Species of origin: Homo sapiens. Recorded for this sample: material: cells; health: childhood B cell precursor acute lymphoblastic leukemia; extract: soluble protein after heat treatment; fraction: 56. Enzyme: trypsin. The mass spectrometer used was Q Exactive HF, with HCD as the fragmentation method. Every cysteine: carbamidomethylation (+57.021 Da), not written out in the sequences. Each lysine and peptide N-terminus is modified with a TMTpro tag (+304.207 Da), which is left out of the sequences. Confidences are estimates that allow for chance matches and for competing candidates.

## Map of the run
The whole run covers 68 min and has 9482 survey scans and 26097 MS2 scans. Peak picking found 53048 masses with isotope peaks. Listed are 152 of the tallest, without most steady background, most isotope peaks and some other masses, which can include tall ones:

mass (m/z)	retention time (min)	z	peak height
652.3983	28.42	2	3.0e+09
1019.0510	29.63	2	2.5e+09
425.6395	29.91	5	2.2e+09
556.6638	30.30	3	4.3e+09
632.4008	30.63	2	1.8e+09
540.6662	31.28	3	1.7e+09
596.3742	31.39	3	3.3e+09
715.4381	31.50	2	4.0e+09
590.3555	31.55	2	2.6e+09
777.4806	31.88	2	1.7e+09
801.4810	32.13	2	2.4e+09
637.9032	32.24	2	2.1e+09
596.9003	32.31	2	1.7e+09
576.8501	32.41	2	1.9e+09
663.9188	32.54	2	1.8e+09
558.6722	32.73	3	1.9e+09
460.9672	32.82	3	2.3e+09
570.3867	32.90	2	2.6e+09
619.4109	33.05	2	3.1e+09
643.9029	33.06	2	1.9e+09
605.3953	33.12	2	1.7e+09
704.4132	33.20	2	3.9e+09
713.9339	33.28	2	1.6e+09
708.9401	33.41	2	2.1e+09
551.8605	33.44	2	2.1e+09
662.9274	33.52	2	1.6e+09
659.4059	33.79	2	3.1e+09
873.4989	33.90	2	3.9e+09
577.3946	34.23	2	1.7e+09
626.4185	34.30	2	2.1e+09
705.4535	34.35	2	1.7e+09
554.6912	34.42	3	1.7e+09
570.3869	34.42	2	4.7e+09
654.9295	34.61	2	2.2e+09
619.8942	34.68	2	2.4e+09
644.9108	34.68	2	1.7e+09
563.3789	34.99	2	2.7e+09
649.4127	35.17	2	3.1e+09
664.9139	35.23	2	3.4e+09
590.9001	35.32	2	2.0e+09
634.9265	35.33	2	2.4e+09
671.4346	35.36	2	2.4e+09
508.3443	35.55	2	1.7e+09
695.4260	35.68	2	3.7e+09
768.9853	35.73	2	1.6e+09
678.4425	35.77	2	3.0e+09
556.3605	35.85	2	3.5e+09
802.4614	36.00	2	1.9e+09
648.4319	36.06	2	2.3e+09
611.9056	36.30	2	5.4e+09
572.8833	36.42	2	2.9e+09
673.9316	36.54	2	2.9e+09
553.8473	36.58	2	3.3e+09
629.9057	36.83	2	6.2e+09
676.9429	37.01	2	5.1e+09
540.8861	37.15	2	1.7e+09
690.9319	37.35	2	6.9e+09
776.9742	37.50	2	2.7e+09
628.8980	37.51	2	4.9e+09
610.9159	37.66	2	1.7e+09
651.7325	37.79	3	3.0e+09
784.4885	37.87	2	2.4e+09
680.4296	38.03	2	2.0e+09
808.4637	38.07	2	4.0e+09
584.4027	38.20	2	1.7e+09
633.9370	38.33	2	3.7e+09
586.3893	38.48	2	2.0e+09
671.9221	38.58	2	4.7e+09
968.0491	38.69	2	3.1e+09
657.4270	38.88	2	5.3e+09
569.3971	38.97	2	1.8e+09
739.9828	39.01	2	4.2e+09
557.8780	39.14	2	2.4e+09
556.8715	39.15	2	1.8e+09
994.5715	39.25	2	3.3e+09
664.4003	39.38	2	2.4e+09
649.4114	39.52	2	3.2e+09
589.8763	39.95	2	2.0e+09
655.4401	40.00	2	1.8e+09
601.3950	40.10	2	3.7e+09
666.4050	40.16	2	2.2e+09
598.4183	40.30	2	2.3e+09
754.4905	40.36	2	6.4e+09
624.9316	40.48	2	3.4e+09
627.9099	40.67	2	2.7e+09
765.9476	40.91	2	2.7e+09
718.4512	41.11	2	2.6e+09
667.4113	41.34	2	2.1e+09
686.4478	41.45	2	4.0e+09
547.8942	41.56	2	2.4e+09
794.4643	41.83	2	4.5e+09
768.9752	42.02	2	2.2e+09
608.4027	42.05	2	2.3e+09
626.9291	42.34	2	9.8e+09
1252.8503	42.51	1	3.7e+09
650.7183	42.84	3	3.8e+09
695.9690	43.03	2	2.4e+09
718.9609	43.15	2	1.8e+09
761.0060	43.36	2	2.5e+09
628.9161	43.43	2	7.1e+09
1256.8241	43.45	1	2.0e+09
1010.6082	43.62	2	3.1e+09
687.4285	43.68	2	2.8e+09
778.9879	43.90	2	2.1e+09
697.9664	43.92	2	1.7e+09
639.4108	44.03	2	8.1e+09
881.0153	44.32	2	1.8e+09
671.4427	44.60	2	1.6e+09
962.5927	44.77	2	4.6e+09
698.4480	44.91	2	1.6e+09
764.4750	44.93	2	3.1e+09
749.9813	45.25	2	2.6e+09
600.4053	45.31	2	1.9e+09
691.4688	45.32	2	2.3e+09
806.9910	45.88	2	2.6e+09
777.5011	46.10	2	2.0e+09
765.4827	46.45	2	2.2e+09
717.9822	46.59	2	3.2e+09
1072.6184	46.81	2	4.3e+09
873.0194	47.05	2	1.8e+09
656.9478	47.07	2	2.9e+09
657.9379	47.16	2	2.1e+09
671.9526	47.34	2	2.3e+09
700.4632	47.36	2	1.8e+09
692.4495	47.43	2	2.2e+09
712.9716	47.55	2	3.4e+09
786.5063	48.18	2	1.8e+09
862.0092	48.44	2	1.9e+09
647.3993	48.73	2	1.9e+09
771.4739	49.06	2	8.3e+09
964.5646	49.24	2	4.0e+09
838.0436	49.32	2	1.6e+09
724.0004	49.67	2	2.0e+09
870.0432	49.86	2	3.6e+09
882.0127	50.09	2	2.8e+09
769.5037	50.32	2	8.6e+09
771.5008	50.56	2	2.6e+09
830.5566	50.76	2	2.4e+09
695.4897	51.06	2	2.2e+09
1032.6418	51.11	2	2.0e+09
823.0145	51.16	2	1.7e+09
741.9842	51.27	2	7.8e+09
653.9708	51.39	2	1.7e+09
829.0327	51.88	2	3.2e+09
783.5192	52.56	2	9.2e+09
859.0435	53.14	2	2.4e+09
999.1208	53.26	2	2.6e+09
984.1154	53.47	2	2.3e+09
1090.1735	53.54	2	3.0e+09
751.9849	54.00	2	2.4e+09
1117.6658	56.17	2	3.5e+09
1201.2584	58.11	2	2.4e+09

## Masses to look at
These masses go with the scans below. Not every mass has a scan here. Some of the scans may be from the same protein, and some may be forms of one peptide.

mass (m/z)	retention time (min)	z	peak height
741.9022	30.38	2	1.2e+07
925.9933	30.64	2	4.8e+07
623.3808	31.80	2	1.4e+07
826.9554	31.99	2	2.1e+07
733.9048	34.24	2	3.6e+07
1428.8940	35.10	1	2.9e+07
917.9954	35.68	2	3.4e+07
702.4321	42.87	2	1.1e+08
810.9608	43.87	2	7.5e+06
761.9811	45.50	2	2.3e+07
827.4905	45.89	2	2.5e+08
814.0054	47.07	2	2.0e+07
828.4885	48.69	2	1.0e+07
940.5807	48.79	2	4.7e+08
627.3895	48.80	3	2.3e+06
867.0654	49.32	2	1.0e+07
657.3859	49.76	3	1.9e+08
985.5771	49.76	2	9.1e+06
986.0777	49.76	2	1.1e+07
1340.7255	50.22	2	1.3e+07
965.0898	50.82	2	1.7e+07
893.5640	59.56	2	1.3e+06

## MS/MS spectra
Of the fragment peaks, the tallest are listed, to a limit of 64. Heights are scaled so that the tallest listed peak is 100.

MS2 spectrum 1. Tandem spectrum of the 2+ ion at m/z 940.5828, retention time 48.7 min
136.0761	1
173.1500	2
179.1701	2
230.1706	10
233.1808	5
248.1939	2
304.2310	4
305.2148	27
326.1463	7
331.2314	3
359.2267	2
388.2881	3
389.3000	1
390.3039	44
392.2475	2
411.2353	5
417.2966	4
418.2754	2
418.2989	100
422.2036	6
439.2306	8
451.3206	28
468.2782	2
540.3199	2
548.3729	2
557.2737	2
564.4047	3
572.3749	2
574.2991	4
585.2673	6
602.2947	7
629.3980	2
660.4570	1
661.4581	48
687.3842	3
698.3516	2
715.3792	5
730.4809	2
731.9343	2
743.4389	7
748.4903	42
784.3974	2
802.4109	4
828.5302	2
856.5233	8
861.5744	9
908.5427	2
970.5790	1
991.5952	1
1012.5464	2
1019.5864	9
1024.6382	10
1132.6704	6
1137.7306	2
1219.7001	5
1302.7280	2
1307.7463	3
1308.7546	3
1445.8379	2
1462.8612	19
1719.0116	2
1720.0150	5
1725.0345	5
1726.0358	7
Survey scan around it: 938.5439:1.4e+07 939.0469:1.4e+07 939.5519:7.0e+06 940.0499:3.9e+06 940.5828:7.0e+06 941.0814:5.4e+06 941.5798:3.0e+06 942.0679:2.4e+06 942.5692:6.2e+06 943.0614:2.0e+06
Peak annotations: 451.3206: y1, 564.4047: y2, 661.4581: y3, 748.4903: y4, 861.5744: y5, 1024.6382: y6, 1137.7306: y7, 1462.8612: y11, 731.9343: y11^2, 418.2989: b1, 572.3749: b3, 629.3980: b4, 743.4389: b5, 856.5233: b6, 1019.5864: b7, 1132.6704: b8, 1219.7001: b9, 730.4809: y4-18, 1445.8379: y11-17, 390.3039: a1, 828.5302: a6, 991.5952: a7, 326.1463: int. PGGN, 439.2306: int. PGGNI, 602.2947: int. PGGNIY, 136.0761: immonium Y, 305.2148: cleaved tag
Leading candidate: IPGGNIYISPLK
Reliability: confident, 99%
Protein: Retinoblastoma-associated protein (RB1, P06400)

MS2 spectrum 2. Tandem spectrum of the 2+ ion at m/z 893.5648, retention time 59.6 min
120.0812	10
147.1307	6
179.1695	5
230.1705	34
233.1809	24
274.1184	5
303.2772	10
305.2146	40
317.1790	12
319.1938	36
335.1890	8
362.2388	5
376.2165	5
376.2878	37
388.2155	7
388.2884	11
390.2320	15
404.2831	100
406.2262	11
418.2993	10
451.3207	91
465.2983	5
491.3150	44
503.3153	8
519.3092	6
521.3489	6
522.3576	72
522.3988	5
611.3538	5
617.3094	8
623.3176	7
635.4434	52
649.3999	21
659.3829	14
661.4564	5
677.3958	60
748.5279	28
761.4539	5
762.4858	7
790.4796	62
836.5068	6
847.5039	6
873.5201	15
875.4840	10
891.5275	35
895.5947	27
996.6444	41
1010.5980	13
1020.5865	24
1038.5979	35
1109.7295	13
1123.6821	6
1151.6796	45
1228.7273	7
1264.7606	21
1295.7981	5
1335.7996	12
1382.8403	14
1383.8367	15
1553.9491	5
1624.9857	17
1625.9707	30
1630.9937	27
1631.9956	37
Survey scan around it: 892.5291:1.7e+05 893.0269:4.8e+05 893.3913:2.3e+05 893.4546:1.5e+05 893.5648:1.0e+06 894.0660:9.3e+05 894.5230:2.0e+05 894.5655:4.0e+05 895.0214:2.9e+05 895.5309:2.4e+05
Peak annotations: 451.3207: y1, 522.3576: y2, 635.4434: y3, 748.5279: y4, 895.5947: y5, 996.6444: y6, 1109.7295: y7, 1295.7981: y8, 1382.8403: y9, 404.2831: b1, 491.3150: b2, 677.3958: b3, 790.4796: b4, 891.5275: b5, 1038.5979: b6, 1151.6796: b7, 1264.7606: b8, 1335.7996: b9, 659.3829: b3-18, 873.5201: b5-18, 1020.5865: b6-18, 376.2878: a1, 649.3999: a3, 762.4858: a4, 1010.5980: a6, 1123.6821: a7, 274.1184: int. SW, 120.0812: immonium F, 305.2146: cleaved tag, 1383.8367: y9+i
Leading candidate: VSWITFLLAK
Reliability: confident, 99%
Protein: Retinoblastoma-associated protein (RB1, P06400)

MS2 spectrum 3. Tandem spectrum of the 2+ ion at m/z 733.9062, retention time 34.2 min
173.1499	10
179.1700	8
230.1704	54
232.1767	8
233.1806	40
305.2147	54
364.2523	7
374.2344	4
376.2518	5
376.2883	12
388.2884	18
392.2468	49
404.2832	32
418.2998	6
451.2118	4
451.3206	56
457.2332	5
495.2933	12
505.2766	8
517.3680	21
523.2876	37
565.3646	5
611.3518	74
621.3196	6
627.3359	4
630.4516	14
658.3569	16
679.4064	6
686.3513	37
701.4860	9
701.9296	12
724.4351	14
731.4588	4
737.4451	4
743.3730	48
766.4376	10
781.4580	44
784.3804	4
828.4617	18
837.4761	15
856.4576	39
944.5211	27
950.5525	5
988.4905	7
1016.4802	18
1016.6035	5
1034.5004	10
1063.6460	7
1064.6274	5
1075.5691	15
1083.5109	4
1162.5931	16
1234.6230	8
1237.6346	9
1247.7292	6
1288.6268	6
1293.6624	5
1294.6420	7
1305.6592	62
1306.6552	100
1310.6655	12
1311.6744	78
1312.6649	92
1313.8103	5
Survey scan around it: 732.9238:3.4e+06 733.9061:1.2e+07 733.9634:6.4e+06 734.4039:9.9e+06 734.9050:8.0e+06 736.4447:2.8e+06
Peak annotations: 451.3206: y1, 611.3518: y2, 724.4351: y3, 781.4580: y4, 944.5211: y5, 1075.5691: y6, 392.2468: b1, 523.2876: b2, 686.3513: b3, 743.3730: b4, 856.4576: b5, 1016.4802: b6, 505.2766: b2-18, 364.2523: a1, 495.2933: a2, 658.3569: a3, 828.4617: a5, 988.4905: a6, 305.2147: cleaved tag
Leading candidate: SMYGICK
Reliability: confident, 99%
Protein: Retinoblastoma-associated protein (RB1, P06400)

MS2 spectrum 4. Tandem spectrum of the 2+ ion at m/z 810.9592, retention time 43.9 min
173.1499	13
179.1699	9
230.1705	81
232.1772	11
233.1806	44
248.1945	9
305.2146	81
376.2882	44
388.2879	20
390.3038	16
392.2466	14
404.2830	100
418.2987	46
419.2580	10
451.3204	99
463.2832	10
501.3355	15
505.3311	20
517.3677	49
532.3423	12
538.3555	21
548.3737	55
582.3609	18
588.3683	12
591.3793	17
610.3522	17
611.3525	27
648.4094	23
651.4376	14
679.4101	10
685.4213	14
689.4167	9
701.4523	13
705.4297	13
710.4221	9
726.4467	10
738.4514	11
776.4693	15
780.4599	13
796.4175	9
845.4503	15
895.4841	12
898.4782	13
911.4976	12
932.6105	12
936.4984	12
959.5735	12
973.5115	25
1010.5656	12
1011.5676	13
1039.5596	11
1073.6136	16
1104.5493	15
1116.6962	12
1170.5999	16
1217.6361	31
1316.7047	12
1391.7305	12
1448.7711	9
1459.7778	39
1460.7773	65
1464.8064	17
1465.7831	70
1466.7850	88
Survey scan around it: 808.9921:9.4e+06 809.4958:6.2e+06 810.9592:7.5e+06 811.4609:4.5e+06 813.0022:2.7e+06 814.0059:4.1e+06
Peak annotations: 451.3204: y1, 538.3555: y2, 685.4213: y3, 845.4503: y4, 973.5115: y6, 1104.5493: y7, 1217.6361: y8, 404.2830: b1, 517.3677: b2, 648.4094: b3, 705.4297: b4, 776.4693: b5, 936.4984: b6, 1170.5999: b8, 898.4782: y5-18, 376.2882: a1, 305.2146: cleaved tag
Leading candidate: VLMGACFSK
Reliability: confident, 99%
Protein: Mitogen-activated protein kinase kinase kinase kinase 5 (MAP4K5, Q9Y4K4)

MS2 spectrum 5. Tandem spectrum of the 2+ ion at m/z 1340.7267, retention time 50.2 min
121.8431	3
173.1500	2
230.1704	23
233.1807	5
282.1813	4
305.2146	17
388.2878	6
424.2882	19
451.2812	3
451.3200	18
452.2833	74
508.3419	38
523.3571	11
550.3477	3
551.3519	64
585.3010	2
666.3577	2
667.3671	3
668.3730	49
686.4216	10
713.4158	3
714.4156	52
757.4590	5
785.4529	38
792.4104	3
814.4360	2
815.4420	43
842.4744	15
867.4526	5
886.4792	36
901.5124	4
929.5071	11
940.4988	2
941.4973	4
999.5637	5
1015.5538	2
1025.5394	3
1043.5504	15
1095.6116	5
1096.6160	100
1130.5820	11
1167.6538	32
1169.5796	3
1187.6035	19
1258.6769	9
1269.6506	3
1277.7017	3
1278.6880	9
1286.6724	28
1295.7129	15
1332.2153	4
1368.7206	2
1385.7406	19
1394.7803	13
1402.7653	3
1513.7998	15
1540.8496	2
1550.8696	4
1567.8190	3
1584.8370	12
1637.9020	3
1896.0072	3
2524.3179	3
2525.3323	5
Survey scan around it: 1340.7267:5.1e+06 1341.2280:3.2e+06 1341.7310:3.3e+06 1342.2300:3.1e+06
Peak annotations: 451.3200: y1, 508.3419: y2, 668.3730: y3, 815.4420: y4, 886.4792: y5, 999.5637: y6, 1096.6160: y7, 1167.6538: y8, 1295.7129: y9, 1394.7803: y10, 1550.8696: y12, 1637.9020: y13, 1896.0072: y16, 452.2833: b1, 551.3519: b2, 714.4156: b3, 785.4529: b4, 842.4744: b5, 929.5071: b6, 1043.5504: b7, 1130.5820: b8, 1187.6035: b9, 1286.6724: b10, 1385.7406: b11, 1513.7998: b12, 1584.8370: b13, 1278.6880: y9-17, 1025.5394: b7-18, 1269.6506: b10-17, 1368.7206: b11-17, 1567.8190: b13-17, 424.2882: a1, 523.3571: a2, 686.4216: a3, 757.4590: a4, 901.5124: a6, 1015.5538: a7, 1258.6769: a10, 1332.2153: precursor-17^2, 282.1813: int. APL, 305.2146: cleaved tag
Leading candidate: FVYAGSNSGVVQAPLAFCGK
Reliability: confident, 99%
Protein: Semaphorin-4D (SEMA4D, Q92854)

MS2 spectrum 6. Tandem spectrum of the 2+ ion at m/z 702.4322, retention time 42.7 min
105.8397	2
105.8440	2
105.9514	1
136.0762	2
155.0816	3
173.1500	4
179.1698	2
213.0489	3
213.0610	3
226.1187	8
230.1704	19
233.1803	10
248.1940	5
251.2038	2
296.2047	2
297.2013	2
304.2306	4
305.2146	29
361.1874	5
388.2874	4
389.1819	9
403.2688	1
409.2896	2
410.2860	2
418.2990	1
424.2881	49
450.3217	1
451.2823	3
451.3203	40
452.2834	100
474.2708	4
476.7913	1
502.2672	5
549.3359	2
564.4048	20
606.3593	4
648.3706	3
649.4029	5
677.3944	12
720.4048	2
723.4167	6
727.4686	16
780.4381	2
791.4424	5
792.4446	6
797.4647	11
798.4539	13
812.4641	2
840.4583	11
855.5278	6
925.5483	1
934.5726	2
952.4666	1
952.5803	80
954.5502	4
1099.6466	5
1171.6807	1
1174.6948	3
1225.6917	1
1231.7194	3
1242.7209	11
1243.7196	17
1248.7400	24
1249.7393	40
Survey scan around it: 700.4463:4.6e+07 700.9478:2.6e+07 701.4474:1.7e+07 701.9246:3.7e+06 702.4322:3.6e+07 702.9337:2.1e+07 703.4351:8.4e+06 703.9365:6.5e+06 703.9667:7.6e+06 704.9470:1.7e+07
Peak annotations: 451.3203: y1, 564.4048: y2, 727.4686: y3, 855.5278: y5, 952.5803: y6, 476.7913: y6^2, 452.2834: b1, 549.3359: b2, 606.3593: b3, 677.3944: b4, 840.4583: b5, 424.2881: a1, 649.4029: a4, 812.4641: a5, 155.0816: int. PG, 226.1187: int. PGA, 389.1819: int. PGAY, 502.2672: int. PGAYL, 136.0762: immonium Y, 305.2146: cleaved tag
Leading candidate: FPGAYLK
Reliability: confident, 99%
Protein: Isoleucine--tRNA ligase, cytoplasmic (IARS1, P41252)

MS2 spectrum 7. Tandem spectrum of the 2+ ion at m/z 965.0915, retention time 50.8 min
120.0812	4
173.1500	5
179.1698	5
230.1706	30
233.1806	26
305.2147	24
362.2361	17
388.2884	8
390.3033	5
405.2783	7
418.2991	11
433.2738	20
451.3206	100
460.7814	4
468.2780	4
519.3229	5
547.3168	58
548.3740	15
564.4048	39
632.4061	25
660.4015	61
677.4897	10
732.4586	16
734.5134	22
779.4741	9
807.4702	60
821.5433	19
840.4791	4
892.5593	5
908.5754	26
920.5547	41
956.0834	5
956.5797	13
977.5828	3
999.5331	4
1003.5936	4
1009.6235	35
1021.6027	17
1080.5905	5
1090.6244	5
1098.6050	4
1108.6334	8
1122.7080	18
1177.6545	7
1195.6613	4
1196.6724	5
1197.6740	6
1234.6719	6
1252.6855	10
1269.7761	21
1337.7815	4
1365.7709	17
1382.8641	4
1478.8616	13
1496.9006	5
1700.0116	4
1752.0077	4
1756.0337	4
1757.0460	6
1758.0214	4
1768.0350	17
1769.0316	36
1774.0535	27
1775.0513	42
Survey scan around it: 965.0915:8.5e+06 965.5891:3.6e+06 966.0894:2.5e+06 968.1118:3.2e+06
Peak annotations: 451.3206: y1, 564.4048: y2, 677.4897: y3, 734.5134: y4, 821.5433: y5, 908.5754: y6, 1009.6235: y7, 1122.7080: y8, 1269.7761: y9, 1382.8641: y10, 1496.9006: y11, 362.2361: b1, 433.2738: b2, 547.3168: b3, 660.4015: b4, 807.4702: b5, 920.5547: b6, 1021.6027: b7, 1108.6334: b8, 1195.6613: b9, 1252.6855: b10, 1365.7709: b11, 1478.8616: b12, 1003.5936: b7-18, 1090.6244: b8-18, 1177.6545: b9-18, 1234.6719: b10-18, 405.2783: a2, 519.3229: a3, 632.4061: a4, 779.4741: a5, 892.5593: a6, 1337.7815: a11, 956.0834: precursor-18^2, 956.5797: precursor-17^2, 120.0812: immonium F, 305.2147: cleaved tag, 1196.6724: b9+i, 1197.6740: b9+2i
Leading candidate: GANIFLTSSGLIK
Reliability: confident, 99%
Protein: Mitogen-activated protein kinase kinase kinase 4 (MAP3K4, Q9Y6R4)

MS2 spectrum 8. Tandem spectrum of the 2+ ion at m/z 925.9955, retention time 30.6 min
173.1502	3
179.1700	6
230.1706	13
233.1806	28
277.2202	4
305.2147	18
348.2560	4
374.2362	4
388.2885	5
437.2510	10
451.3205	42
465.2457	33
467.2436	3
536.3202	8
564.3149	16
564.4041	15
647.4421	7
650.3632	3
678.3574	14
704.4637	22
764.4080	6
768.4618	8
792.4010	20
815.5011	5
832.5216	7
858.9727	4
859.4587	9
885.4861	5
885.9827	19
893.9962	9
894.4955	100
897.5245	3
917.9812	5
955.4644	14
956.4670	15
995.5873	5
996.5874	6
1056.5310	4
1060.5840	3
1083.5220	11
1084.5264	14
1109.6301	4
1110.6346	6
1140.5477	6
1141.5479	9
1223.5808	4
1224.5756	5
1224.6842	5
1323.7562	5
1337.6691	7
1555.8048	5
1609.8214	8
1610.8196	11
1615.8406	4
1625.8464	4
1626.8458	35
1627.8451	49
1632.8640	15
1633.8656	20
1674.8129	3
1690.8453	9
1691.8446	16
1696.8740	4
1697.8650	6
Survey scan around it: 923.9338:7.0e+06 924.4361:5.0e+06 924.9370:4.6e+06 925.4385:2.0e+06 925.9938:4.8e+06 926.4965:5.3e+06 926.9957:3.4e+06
Peak annotations: 451.3205: y1, 564.4041: y2, 768.4618: y4, 465.2457: b1, 564.3149: b2, 678.3574: b3, 792.4010: b4, 955.4644: b5, 1083.5220: b6, 1140.5477: b7, 647.4421: y3-64, 704.4637: y4-64, 832.5216: y5-64, 995.5873: y6-64, 1109.6301: y7-64, 1223.5808: b8-64, 437.2510: a1, 536.3202: a2, 650.3632: a3, 764.4080: a4, 893.9962: precursor-64^2, 305.2147: cleaved tag, 956.4670: b5+i, 996.5874: y6-64+i, 1084.5264: b6+i, 1224.5756: b8-64+i
Leading candidate: CVNNYQGM[Oxidation]LK
Reliability: confident, 99%
Protein: TIP41-like protein (TIPRL, O75663)

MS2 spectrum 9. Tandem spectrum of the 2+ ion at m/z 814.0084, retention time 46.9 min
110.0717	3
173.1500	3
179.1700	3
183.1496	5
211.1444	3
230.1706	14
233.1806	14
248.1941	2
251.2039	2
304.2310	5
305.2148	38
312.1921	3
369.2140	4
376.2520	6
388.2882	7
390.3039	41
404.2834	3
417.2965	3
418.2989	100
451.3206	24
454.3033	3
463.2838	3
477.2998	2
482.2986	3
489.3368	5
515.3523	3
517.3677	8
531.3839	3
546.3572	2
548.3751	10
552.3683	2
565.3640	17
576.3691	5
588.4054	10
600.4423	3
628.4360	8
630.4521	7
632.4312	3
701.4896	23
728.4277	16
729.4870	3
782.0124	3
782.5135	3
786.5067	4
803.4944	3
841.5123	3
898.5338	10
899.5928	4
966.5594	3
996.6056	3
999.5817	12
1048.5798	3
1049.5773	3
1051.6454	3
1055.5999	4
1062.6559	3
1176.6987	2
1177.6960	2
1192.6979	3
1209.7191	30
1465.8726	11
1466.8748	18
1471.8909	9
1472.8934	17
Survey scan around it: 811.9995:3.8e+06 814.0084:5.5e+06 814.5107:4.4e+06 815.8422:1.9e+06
Peak annotations: 451.3206: y1, 565.3640: y2, 728.4277: y3, 841.5123: y4, 898.5338: y5, 999.5817: y6, 1209.7191: y8, 418.2989: b1, 515.3523: b2, 628.4360: b3, 729.4870: b4, 786.5067: b5, 899.5928: b6, 1062.6559: b7, 1176.6987: b8, 1192.6979: y8-17, 390.3039: a1, 600.4423: a3, 701.4896: a4, 183.1496: int. PI-28, 211.1444: int. PI, 312.1921: int. PIT, 369.2140: int. PITG, 482.2986: int. PITGL, 305.2148: cleaved tag, 1177.6960: b8+i
Leading candidate: LPITGLYNK
Reliability: confident, 99%
Protein: Zinc finger protein 526 (ZNF526, Q8TF50)

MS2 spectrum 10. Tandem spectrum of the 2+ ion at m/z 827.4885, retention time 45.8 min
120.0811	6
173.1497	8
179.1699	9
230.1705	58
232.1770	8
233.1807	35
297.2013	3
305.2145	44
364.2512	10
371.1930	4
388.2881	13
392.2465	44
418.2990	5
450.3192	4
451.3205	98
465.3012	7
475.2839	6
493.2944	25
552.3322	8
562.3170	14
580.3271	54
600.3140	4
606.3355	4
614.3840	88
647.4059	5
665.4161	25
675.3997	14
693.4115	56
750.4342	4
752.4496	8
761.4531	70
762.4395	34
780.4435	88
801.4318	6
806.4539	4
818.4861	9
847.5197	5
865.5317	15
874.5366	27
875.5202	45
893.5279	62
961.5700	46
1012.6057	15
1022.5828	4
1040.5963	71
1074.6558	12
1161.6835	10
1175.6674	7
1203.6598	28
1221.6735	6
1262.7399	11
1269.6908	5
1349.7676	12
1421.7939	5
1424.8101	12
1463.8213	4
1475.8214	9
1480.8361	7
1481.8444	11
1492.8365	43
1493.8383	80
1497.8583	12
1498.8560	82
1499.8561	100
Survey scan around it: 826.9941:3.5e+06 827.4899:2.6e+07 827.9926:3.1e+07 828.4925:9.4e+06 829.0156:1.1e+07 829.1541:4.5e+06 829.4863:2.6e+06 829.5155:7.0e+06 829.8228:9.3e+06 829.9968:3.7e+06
Peak annotations: 451.3205: y1, 614.3840: y2, 761.4531: y3, 874.5366: y4, 961.5700: y5, 1074.6558: y6, 1161.6835: y7, 1262.7399: y8, 392.2465: b1, 493.2944: b2, 580.3271: b3, 693.4115: b4, 780.4435: b5, 893.5279: b6, 1040.5963: b7, 1203.6598: b8, 475.2839: b2-18, 562.3170: b3-18, 675.3997: b4-18, 762.4395: b5-18, 875.5202: b6-18, 1022.5828: b7-18, 364.2512: a1, 465.3012: a2, 552.3322: a3, 665.4161: a4, 752.4496: a5, 865.5317: a6, 1012.6057: a7, 1175.6674: a8, 818.4861: precursor-18^2, 120.0811: immonium F, 305.2145: cleaved tag
Leading candidate: STSLSLFYK
Reliability: confident, 99%
Protein: Retinoblastoma-associated protein (RB1, P06400)

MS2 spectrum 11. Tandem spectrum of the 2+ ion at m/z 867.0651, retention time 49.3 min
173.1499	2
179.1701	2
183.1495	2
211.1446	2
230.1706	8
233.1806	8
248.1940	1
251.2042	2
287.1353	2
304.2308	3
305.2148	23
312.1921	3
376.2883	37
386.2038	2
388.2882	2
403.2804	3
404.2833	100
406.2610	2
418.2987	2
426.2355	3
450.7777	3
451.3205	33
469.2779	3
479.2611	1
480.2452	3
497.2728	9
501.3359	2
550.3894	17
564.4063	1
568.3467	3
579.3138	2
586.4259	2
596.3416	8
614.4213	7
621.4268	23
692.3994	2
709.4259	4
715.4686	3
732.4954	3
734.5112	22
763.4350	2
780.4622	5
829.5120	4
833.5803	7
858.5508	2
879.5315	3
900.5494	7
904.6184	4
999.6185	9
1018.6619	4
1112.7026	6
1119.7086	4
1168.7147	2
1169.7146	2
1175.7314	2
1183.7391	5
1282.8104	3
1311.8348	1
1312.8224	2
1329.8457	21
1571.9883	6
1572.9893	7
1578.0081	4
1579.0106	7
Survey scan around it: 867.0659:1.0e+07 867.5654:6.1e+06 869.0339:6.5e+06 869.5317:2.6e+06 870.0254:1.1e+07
Peak annotations: 451.3205: y1, 550.3894: y2, 621.4268: y3, 734.5112: y4, 833.5803: y5, 904.6184: y6, 1018.6619: y7, 1119.7086: y8, 1329.8457: y10, 404.2833: b1, 501.3359: b2, 614.4213: b3, 715.4686: b4, 829.5120: b5, 900.5494: b6, 999.6185: b7, 1112.7026: b8, 1183.7391: b9, 1282.8104: b10, 1311.8348: y10-18, 1312.8224: y10-17, 376.2883: a1, 586.4259: a3, 858.5508: precursor-17^2, 183.1495: int. PL-28, 211.1446: int. PL, 287.1353: int. TNA, 312.1921: int. PLT, 386.2038: int. TNAV, 426.2355: int. PLTN, 497.2728: int. PLTNA, 596.3416: int. PLTNAV, 305.2148: cleaved tag
Leading candidate: VPLTNAVLAVK
Reliability: confident, 99%
Protein: Dynamin-binding protein (DNMBP, Q6XZF7)

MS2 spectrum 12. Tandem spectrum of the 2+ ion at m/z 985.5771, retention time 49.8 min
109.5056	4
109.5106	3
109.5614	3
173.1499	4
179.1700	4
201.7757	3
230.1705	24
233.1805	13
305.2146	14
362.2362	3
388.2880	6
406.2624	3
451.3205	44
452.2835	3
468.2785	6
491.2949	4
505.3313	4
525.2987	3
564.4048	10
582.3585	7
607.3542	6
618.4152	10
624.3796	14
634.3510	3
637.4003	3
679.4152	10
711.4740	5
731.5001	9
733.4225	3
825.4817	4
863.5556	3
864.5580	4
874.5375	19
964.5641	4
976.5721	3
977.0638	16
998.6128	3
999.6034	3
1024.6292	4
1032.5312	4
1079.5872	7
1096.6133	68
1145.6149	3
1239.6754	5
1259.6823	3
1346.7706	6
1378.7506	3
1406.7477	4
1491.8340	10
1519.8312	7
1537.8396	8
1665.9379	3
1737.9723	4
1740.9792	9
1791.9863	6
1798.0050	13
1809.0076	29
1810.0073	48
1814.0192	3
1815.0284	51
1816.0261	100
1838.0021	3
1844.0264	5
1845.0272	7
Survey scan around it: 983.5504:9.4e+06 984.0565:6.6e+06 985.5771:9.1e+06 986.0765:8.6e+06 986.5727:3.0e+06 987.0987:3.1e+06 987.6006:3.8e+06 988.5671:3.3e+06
Peak annotations: 451.3205: y1, 564.4048: y2, 711.4740: y3, 874.5375: y4, 1346.7706: y8, 468.2785: b1, 624.3796: b2, 491.2949: b5^2, 1096.6133: b6, 1259.6823: b7, 1406.7477: b8, 1519.8312: b9, 607.3542: b2-17, 964.5641: b5-17, 1079.5872: b6-17, 1378.7506: a8, 1491.8340: a9, 976.5721: precursor-18^2, 977.0638: precursor-17^2, 305.2146: cleaved tag
Leading candidate: YRPLFDYFLK
Reliability: confident, 99%
Protein: Isoleucine--tRNA ligase, cytoplasmic (IARS1, P41252)

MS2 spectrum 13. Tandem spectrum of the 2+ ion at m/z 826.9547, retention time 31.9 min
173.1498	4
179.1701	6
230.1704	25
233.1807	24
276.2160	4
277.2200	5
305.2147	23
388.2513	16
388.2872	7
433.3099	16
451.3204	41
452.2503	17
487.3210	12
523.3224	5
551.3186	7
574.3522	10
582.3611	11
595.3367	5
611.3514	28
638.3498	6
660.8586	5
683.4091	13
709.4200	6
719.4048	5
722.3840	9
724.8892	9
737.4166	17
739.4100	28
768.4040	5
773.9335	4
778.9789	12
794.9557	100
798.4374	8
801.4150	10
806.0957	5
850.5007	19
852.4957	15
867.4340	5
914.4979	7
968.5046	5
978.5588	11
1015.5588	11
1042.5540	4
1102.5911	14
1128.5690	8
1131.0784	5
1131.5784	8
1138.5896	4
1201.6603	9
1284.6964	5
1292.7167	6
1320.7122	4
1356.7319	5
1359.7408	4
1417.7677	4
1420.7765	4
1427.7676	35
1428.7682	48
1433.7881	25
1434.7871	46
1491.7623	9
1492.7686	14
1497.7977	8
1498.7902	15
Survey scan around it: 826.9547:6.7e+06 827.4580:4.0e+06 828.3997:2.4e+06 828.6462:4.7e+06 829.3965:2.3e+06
Peak annotations: 451.3204: y1, 611.3514: y2, 739.4100: y3, 852.4957: y4, 1015.5588: y5, 1102.5911: y6, 1201.6603: y7, 452.2503: b1, 551.3186: b2, 638.3498: b3, 801.4150: b4, 914.4979: b5, 1042.5540: b6, 433.3099: y1-18, 722.3840: y3-17, 487.3210: b2-64, 574.3522: b3-64, 737.4166: b4-64, 850.5007: b5-64, 978.5588: b6-64, 1138.5896: b7-64, 523.3224: a2, 794.9557: precursor-64^2, 305.2147: cleaved tag
Leading candidate: M[Oxidation]VSYIQCK
Reliability: confident, 99%
Protein: Ubiquitin carboxyl-terminal hydrolase 7 (USP7, Q93009)

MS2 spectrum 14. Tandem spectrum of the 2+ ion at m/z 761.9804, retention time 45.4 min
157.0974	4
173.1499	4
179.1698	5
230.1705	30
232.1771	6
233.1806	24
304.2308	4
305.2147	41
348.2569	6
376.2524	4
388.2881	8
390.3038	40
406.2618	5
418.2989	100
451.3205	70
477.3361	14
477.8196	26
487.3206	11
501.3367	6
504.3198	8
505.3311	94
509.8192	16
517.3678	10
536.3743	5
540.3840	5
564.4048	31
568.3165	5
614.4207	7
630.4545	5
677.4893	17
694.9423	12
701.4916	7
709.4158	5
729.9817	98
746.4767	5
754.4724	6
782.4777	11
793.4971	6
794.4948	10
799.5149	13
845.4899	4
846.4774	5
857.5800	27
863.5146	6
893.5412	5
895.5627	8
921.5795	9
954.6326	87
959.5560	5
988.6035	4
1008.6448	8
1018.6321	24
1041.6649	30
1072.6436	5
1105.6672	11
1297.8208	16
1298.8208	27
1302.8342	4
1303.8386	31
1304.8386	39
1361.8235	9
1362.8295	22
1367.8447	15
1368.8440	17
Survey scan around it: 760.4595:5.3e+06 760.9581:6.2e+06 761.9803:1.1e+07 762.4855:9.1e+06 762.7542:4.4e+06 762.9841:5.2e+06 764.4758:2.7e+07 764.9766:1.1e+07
Peak annotations: 451.3205: y1, 564.4048: y2, 677.4893: y3, 921.5795: y5, 1018.6321: y6, 509.8192: y6^2, 1105.6672: y7, 418.2989: b1, 505.3311: b2, 846.4774: b5, 959.5560: b6, 1072.6436: b7, 857.5800: y5-64, 954.6326: y6-64, 477.8196: y6-64^2, 1041.6649: y7-64, 487.3206: b2-18, 782.4777: b5-64, 895.5627: b6-64, 1008.6448: b7-64, 390.3038: a1, 477.3361: a2, 729.9817: precursor-64^2, 568.3165: int. PPM[Oxidation]LL, 305.2147: cleaved tag
Leading candidate: LSPPM[Oxidation]LLK
Reliability: confident, 99%
Protein: Retinoblastoma-associated protein (RB1, P06400)

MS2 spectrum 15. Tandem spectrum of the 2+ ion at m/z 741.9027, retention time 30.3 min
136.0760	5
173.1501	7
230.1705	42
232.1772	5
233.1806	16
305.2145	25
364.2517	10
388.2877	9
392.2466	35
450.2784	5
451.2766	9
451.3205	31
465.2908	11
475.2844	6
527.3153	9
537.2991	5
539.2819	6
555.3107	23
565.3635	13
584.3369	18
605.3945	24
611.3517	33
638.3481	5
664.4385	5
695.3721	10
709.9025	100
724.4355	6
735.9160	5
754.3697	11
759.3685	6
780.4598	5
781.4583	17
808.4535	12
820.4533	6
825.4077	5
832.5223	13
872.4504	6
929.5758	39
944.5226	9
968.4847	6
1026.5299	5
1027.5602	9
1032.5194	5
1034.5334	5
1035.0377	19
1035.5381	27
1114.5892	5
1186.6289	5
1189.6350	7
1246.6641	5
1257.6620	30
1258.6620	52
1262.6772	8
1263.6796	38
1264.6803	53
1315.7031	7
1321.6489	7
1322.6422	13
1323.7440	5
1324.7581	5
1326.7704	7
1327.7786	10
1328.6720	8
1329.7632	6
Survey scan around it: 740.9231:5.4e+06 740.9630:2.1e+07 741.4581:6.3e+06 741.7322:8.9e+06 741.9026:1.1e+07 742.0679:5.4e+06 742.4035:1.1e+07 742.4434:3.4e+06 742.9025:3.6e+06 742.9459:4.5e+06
Against scan 3, this peptide measures about 15.99 Da heavier. The peaks in common include that scan's b1, y1, y2, y3, y4 and y5. Moved by the same mass: scan 3's b2 to 539.2819, b4 to 759.3685, b5 to 872.4504.
Peak annotations: 451.3205: y1, 611.3517: y2, 724.4355: y3, 781.4583: y4, 944.5226: y5, 392.2466: b1, 539.2819: b2, 759.3685: b4, 872.4504: b5, 1027.5602: y6-64, 475.2844: b2-64, 638.3481: b3-64, 695.3721: b4-64, 808.4535: b5-64, 968.4847: b6-64, 364.2517: a1, 709.9025: precursor-64^2, 136.0760: immonium Y, 305.2145: cleaved tag
Leading candidate: SM[Oxidation]YGICK
Reliability: confident, 99%
Protein: Retinoblastoma-associated protein (RB1, P06400)

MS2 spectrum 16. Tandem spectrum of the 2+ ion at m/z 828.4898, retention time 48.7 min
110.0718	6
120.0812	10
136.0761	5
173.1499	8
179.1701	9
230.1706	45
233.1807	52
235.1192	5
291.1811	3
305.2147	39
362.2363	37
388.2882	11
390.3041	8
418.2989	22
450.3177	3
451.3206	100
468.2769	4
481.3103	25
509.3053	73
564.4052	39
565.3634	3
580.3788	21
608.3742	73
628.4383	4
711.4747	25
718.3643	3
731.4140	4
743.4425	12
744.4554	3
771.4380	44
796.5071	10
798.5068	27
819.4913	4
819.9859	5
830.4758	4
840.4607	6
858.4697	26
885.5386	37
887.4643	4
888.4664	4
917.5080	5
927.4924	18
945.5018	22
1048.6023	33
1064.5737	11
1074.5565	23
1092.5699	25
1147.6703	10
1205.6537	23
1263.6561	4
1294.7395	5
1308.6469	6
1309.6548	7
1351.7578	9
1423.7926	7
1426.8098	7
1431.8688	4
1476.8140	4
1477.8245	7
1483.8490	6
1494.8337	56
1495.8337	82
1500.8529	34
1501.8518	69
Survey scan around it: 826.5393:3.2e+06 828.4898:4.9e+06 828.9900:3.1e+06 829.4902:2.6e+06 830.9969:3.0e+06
Peak annotations: 451.3206: y1, 564.4052: y2, 711.4747: y3, 798.5068: y4, 885.5386: y5, 1048.6023: y6, 1147.6703: y7, 1294.7395: y8, 362.2363: b1, 509.3053: b2, 608.3742: b3, 771.4380: b4, 858.4697: b5, 945.5018: b6, 1092.5699: b7, 1205.6537: b8, 840.4607: b5-18, 927.4924: b6-18, 1074.5565: b7-18, 481.3103: a2, 580.3788: a3, 743.4425: a4, 830.4758: a5, 917.5080: a6, 1064.5737: a7, 120.0812: immonium F, 136.0761: immonium Y, 305.2147: cleaved tag
Leading candidate: GFVYSSFLK
Reliability: confident, 99%
Protein: Dynamin-binding protein (DNMBP, Q6XZF7)

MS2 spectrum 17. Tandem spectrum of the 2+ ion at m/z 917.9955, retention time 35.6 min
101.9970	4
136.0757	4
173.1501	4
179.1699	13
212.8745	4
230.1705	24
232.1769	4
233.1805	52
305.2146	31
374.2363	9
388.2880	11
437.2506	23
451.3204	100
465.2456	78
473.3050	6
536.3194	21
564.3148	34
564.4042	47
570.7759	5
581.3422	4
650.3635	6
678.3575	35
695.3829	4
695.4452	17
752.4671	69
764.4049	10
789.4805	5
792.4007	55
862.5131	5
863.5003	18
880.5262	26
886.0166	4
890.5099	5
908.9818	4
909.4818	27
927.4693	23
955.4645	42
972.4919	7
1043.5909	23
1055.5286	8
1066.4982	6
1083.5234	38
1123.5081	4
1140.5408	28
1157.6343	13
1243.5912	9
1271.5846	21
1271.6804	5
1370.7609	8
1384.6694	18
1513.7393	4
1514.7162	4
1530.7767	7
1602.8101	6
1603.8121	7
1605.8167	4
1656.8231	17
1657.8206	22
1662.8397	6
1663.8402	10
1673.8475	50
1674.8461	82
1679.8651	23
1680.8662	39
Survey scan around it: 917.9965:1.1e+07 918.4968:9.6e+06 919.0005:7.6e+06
Against scan 8, the neutral mass is about 16.00 Da lighter. Recurring here: scan 8's b2, b3, b4, b5, b6, b7, y1 and y2. Moved by the same mass: scan 8's y4 to 752.4671.
Peak annotations: 451.3204: y1, 564.4042: y2, 695.4452: y3, 752.4671: y4, 880.5262: y5, 1043.5909: y6, 1157.6343: y7, 1271.6804: y8, 465.2456: b1, 564.3148: b2, 678.3575: b3, 792.4007: b4, 955.4645: b5, 1083.5234: b6, 1140.5408: b7, 1271.5846: b8, 1384.6694: b9, 863.5003: y5-17, 1066.4982: b6-17, 1123.5081: b7-17, 437.2506: a1, 536.3194: a2, 650.3635: a3, 764.4049: a4, 927.4693: a5, 1055.5286: a6, 1243.5912: a8, 908.9818: precursor-18^2, 909.4818: precursor-17^2, 136.0757: immonium Y, 305.2146: cleaved tag
Leading candidate: CVNNYQGMLK
Reliability: confident, 99%
Protein: TIP41-like protein (TIPRL, O75663)

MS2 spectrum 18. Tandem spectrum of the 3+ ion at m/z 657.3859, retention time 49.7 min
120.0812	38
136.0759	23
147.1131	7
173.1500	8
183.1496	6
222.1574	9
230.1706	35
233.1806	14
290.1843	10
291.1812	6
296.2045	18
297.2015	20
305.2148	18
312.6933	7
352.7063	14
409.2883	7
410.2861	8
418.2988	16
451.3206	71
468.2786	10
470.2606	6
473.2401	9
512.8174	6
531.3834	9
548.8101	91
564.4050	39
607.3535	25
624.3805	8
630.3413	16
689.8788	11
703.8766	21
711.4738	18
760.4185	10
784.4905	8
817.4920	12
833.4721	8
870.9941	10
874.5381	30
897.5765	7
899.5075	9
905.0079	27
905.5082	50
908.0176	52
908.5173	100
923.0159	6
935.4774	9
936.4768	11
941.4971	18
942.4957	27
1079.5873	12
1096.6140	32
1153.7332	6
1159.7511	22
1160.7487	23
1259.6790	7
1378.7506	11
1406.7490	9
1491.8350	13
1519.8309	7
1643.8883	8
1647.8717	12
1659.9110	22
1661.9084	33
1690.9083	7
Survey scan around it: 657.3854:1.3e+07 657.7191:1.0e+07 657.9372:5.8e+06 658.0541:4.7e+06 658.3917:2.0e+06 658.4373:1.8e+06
Same neutral mass as scan 12, at another charge and at about the same time. The peaks in common include scan 12's b6, b7, b8, b9, y1, y2, y3 and y4.
Peak annotations: 451.3206: y1, 564.4050: y2, 711.4738: y3, 874.5381: y4, 468.2786: b1, 624.3805: b2, 312.6933: b2^2, 1096.6140: b6, 548.8101: b6^2, 1259.6790: b7, 630.3413: b7^2, 1406.7490: b8, 703.8766: b8^2, 1519.8309: b9, 760.4185: b9^2, 607.3535: b2-17, 352.7063: b3-17^2, 817.4920: b4-17, 1079.5873: b6-17, 1378.7506: a8, 1491.8350: a9, 473.2401: int. PLFD, 120.0812: immonium F, 136.0759: immonium Y, 305.2148: cleaved tag
Leading candidate: YRPLFDYFLK
Reliability: confident, 99%
Protein: Isoleucine--tRNA ligase, cytoplasmic (IARS1, P41252)

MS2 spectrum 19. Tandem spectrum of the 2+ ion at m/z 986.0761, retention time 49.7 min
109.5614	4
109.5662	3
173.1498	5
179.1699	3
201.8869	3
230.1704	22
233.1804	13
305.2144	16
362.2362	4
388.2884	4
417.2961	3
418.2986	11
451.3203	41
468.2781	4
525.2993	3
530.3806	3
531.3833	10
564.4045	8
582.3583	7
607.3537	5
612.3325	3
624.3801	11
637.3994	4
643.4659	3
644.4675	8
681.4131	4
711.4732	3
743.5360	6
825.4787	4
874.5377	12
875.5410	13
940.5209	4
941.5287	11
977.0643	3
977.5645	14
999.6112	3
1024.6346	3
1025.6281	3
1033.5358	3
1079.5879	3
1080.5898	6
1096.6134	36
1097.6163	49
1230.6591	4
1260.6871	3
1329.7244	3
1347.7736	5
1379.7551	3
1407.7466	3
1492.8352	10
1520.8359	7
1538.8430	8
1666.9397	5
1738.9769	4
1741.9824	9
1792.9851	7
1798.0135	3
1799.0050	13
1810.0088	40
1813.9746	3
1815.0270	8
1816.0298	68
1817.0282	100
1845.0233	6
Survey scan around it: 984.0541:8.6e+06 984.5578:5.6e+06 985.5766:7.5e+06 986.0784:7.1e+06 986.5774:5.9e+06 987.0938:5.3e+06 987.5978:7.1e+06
Peak annotations: 451.3203: y1, 564.4045: y2, 711.4732: y3, 874.5377: y4, 468.2781: b1, 624.3801: b2, 1096.6134: b6, 607.3537: b2-17, 1079.5879: b6-17, 977.0643: precursor-17^2, 305.2144: cleaved tag, 875.5410: y4+i, 977.5645: precursor-17^2+i, 1080.5898: b6-17+i, 1097.6163: b6+i
Leading candidate: YRPLFDYFLK selected as M+1
Reliability: confident, 99%
Protein: Isoleucine--tRNA ligase, cytoplasmic (IARS1, P41252)

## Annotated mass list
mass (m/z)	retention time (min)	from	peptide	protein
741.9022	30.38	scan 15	SM[Oxidation]YGICK	RB1
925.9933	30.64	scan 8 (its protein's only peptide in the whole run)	CVNNYQGM[Oxidation]LK	TIPRL (rests on one peptide)
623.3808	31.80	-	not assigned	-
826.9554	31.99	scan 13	M[Oxidation]VSYIQCK	USP7
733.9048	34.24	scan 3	SMYGICK	RB1
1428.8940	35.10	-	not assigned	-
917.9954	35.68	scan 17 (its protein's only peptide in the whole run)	CVNNYQGMLK	TIPRL (rests on one peptide)
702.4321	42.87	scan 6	FPGAYLK	IARS1
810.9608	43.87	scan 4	VLMGACFSK	MAP4K5
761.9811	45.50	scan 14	LSPPM[Oxidation]LLK	RB1
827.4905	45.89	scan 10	STSLSLFYK	RB1
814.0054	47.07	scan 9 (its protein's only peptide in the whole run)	LPITGLYNK	ZNF526 (rests on one peptide)
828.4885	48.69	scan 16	GFVYSSFLK	DNMBP
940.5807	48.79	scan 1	IPGGNIYISPLK	RB1
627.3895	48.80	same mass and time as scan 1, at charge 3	IPGGNIYISPLK	RB1
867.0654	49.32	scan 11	VPLTNAVLAVK	DNMBP
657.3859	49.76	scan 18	YRPLFDYFLK	IARS1
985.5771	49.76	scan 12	YRPLFDYFLK	IARS1
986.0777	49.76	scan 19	YRPLFDYFLK selected as M+1	IARS1
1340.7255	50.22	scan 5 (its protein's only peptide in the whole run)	FVYAGSNSGVVQAPLAFCGK	SEMA4D (rests on one peptide)
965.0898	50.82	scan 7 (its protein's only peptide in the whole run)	GANIFLTSSGLIK	MAP3K4 (rests on one peptide)
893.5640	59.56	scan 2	VSWITFLLAK	RB1

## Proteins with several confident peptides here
- Scans 1, 2, 3, 10, 14 and 15: 5 peptides of Retinoblastoma-associated protein (RB1, P06400). These scans cover residues 193-202, 229-236, 644-652, 707-713 and 799-810 of its 928 residues.
- Scans 6, 12, 18 and 19: 2 peptides of Isoleucine--tRNA ligase, cytoplasmic (IARS1, P41252). These scans cover residues 279-285 and 289-298 of its 1262 residues.
- Scans 11 and 16: 2 peptides of Dynamin-binding protein (DNMBP, Q6XZF7). These scans cover residues 948-958 and 1336-1344 of its 1577 residues.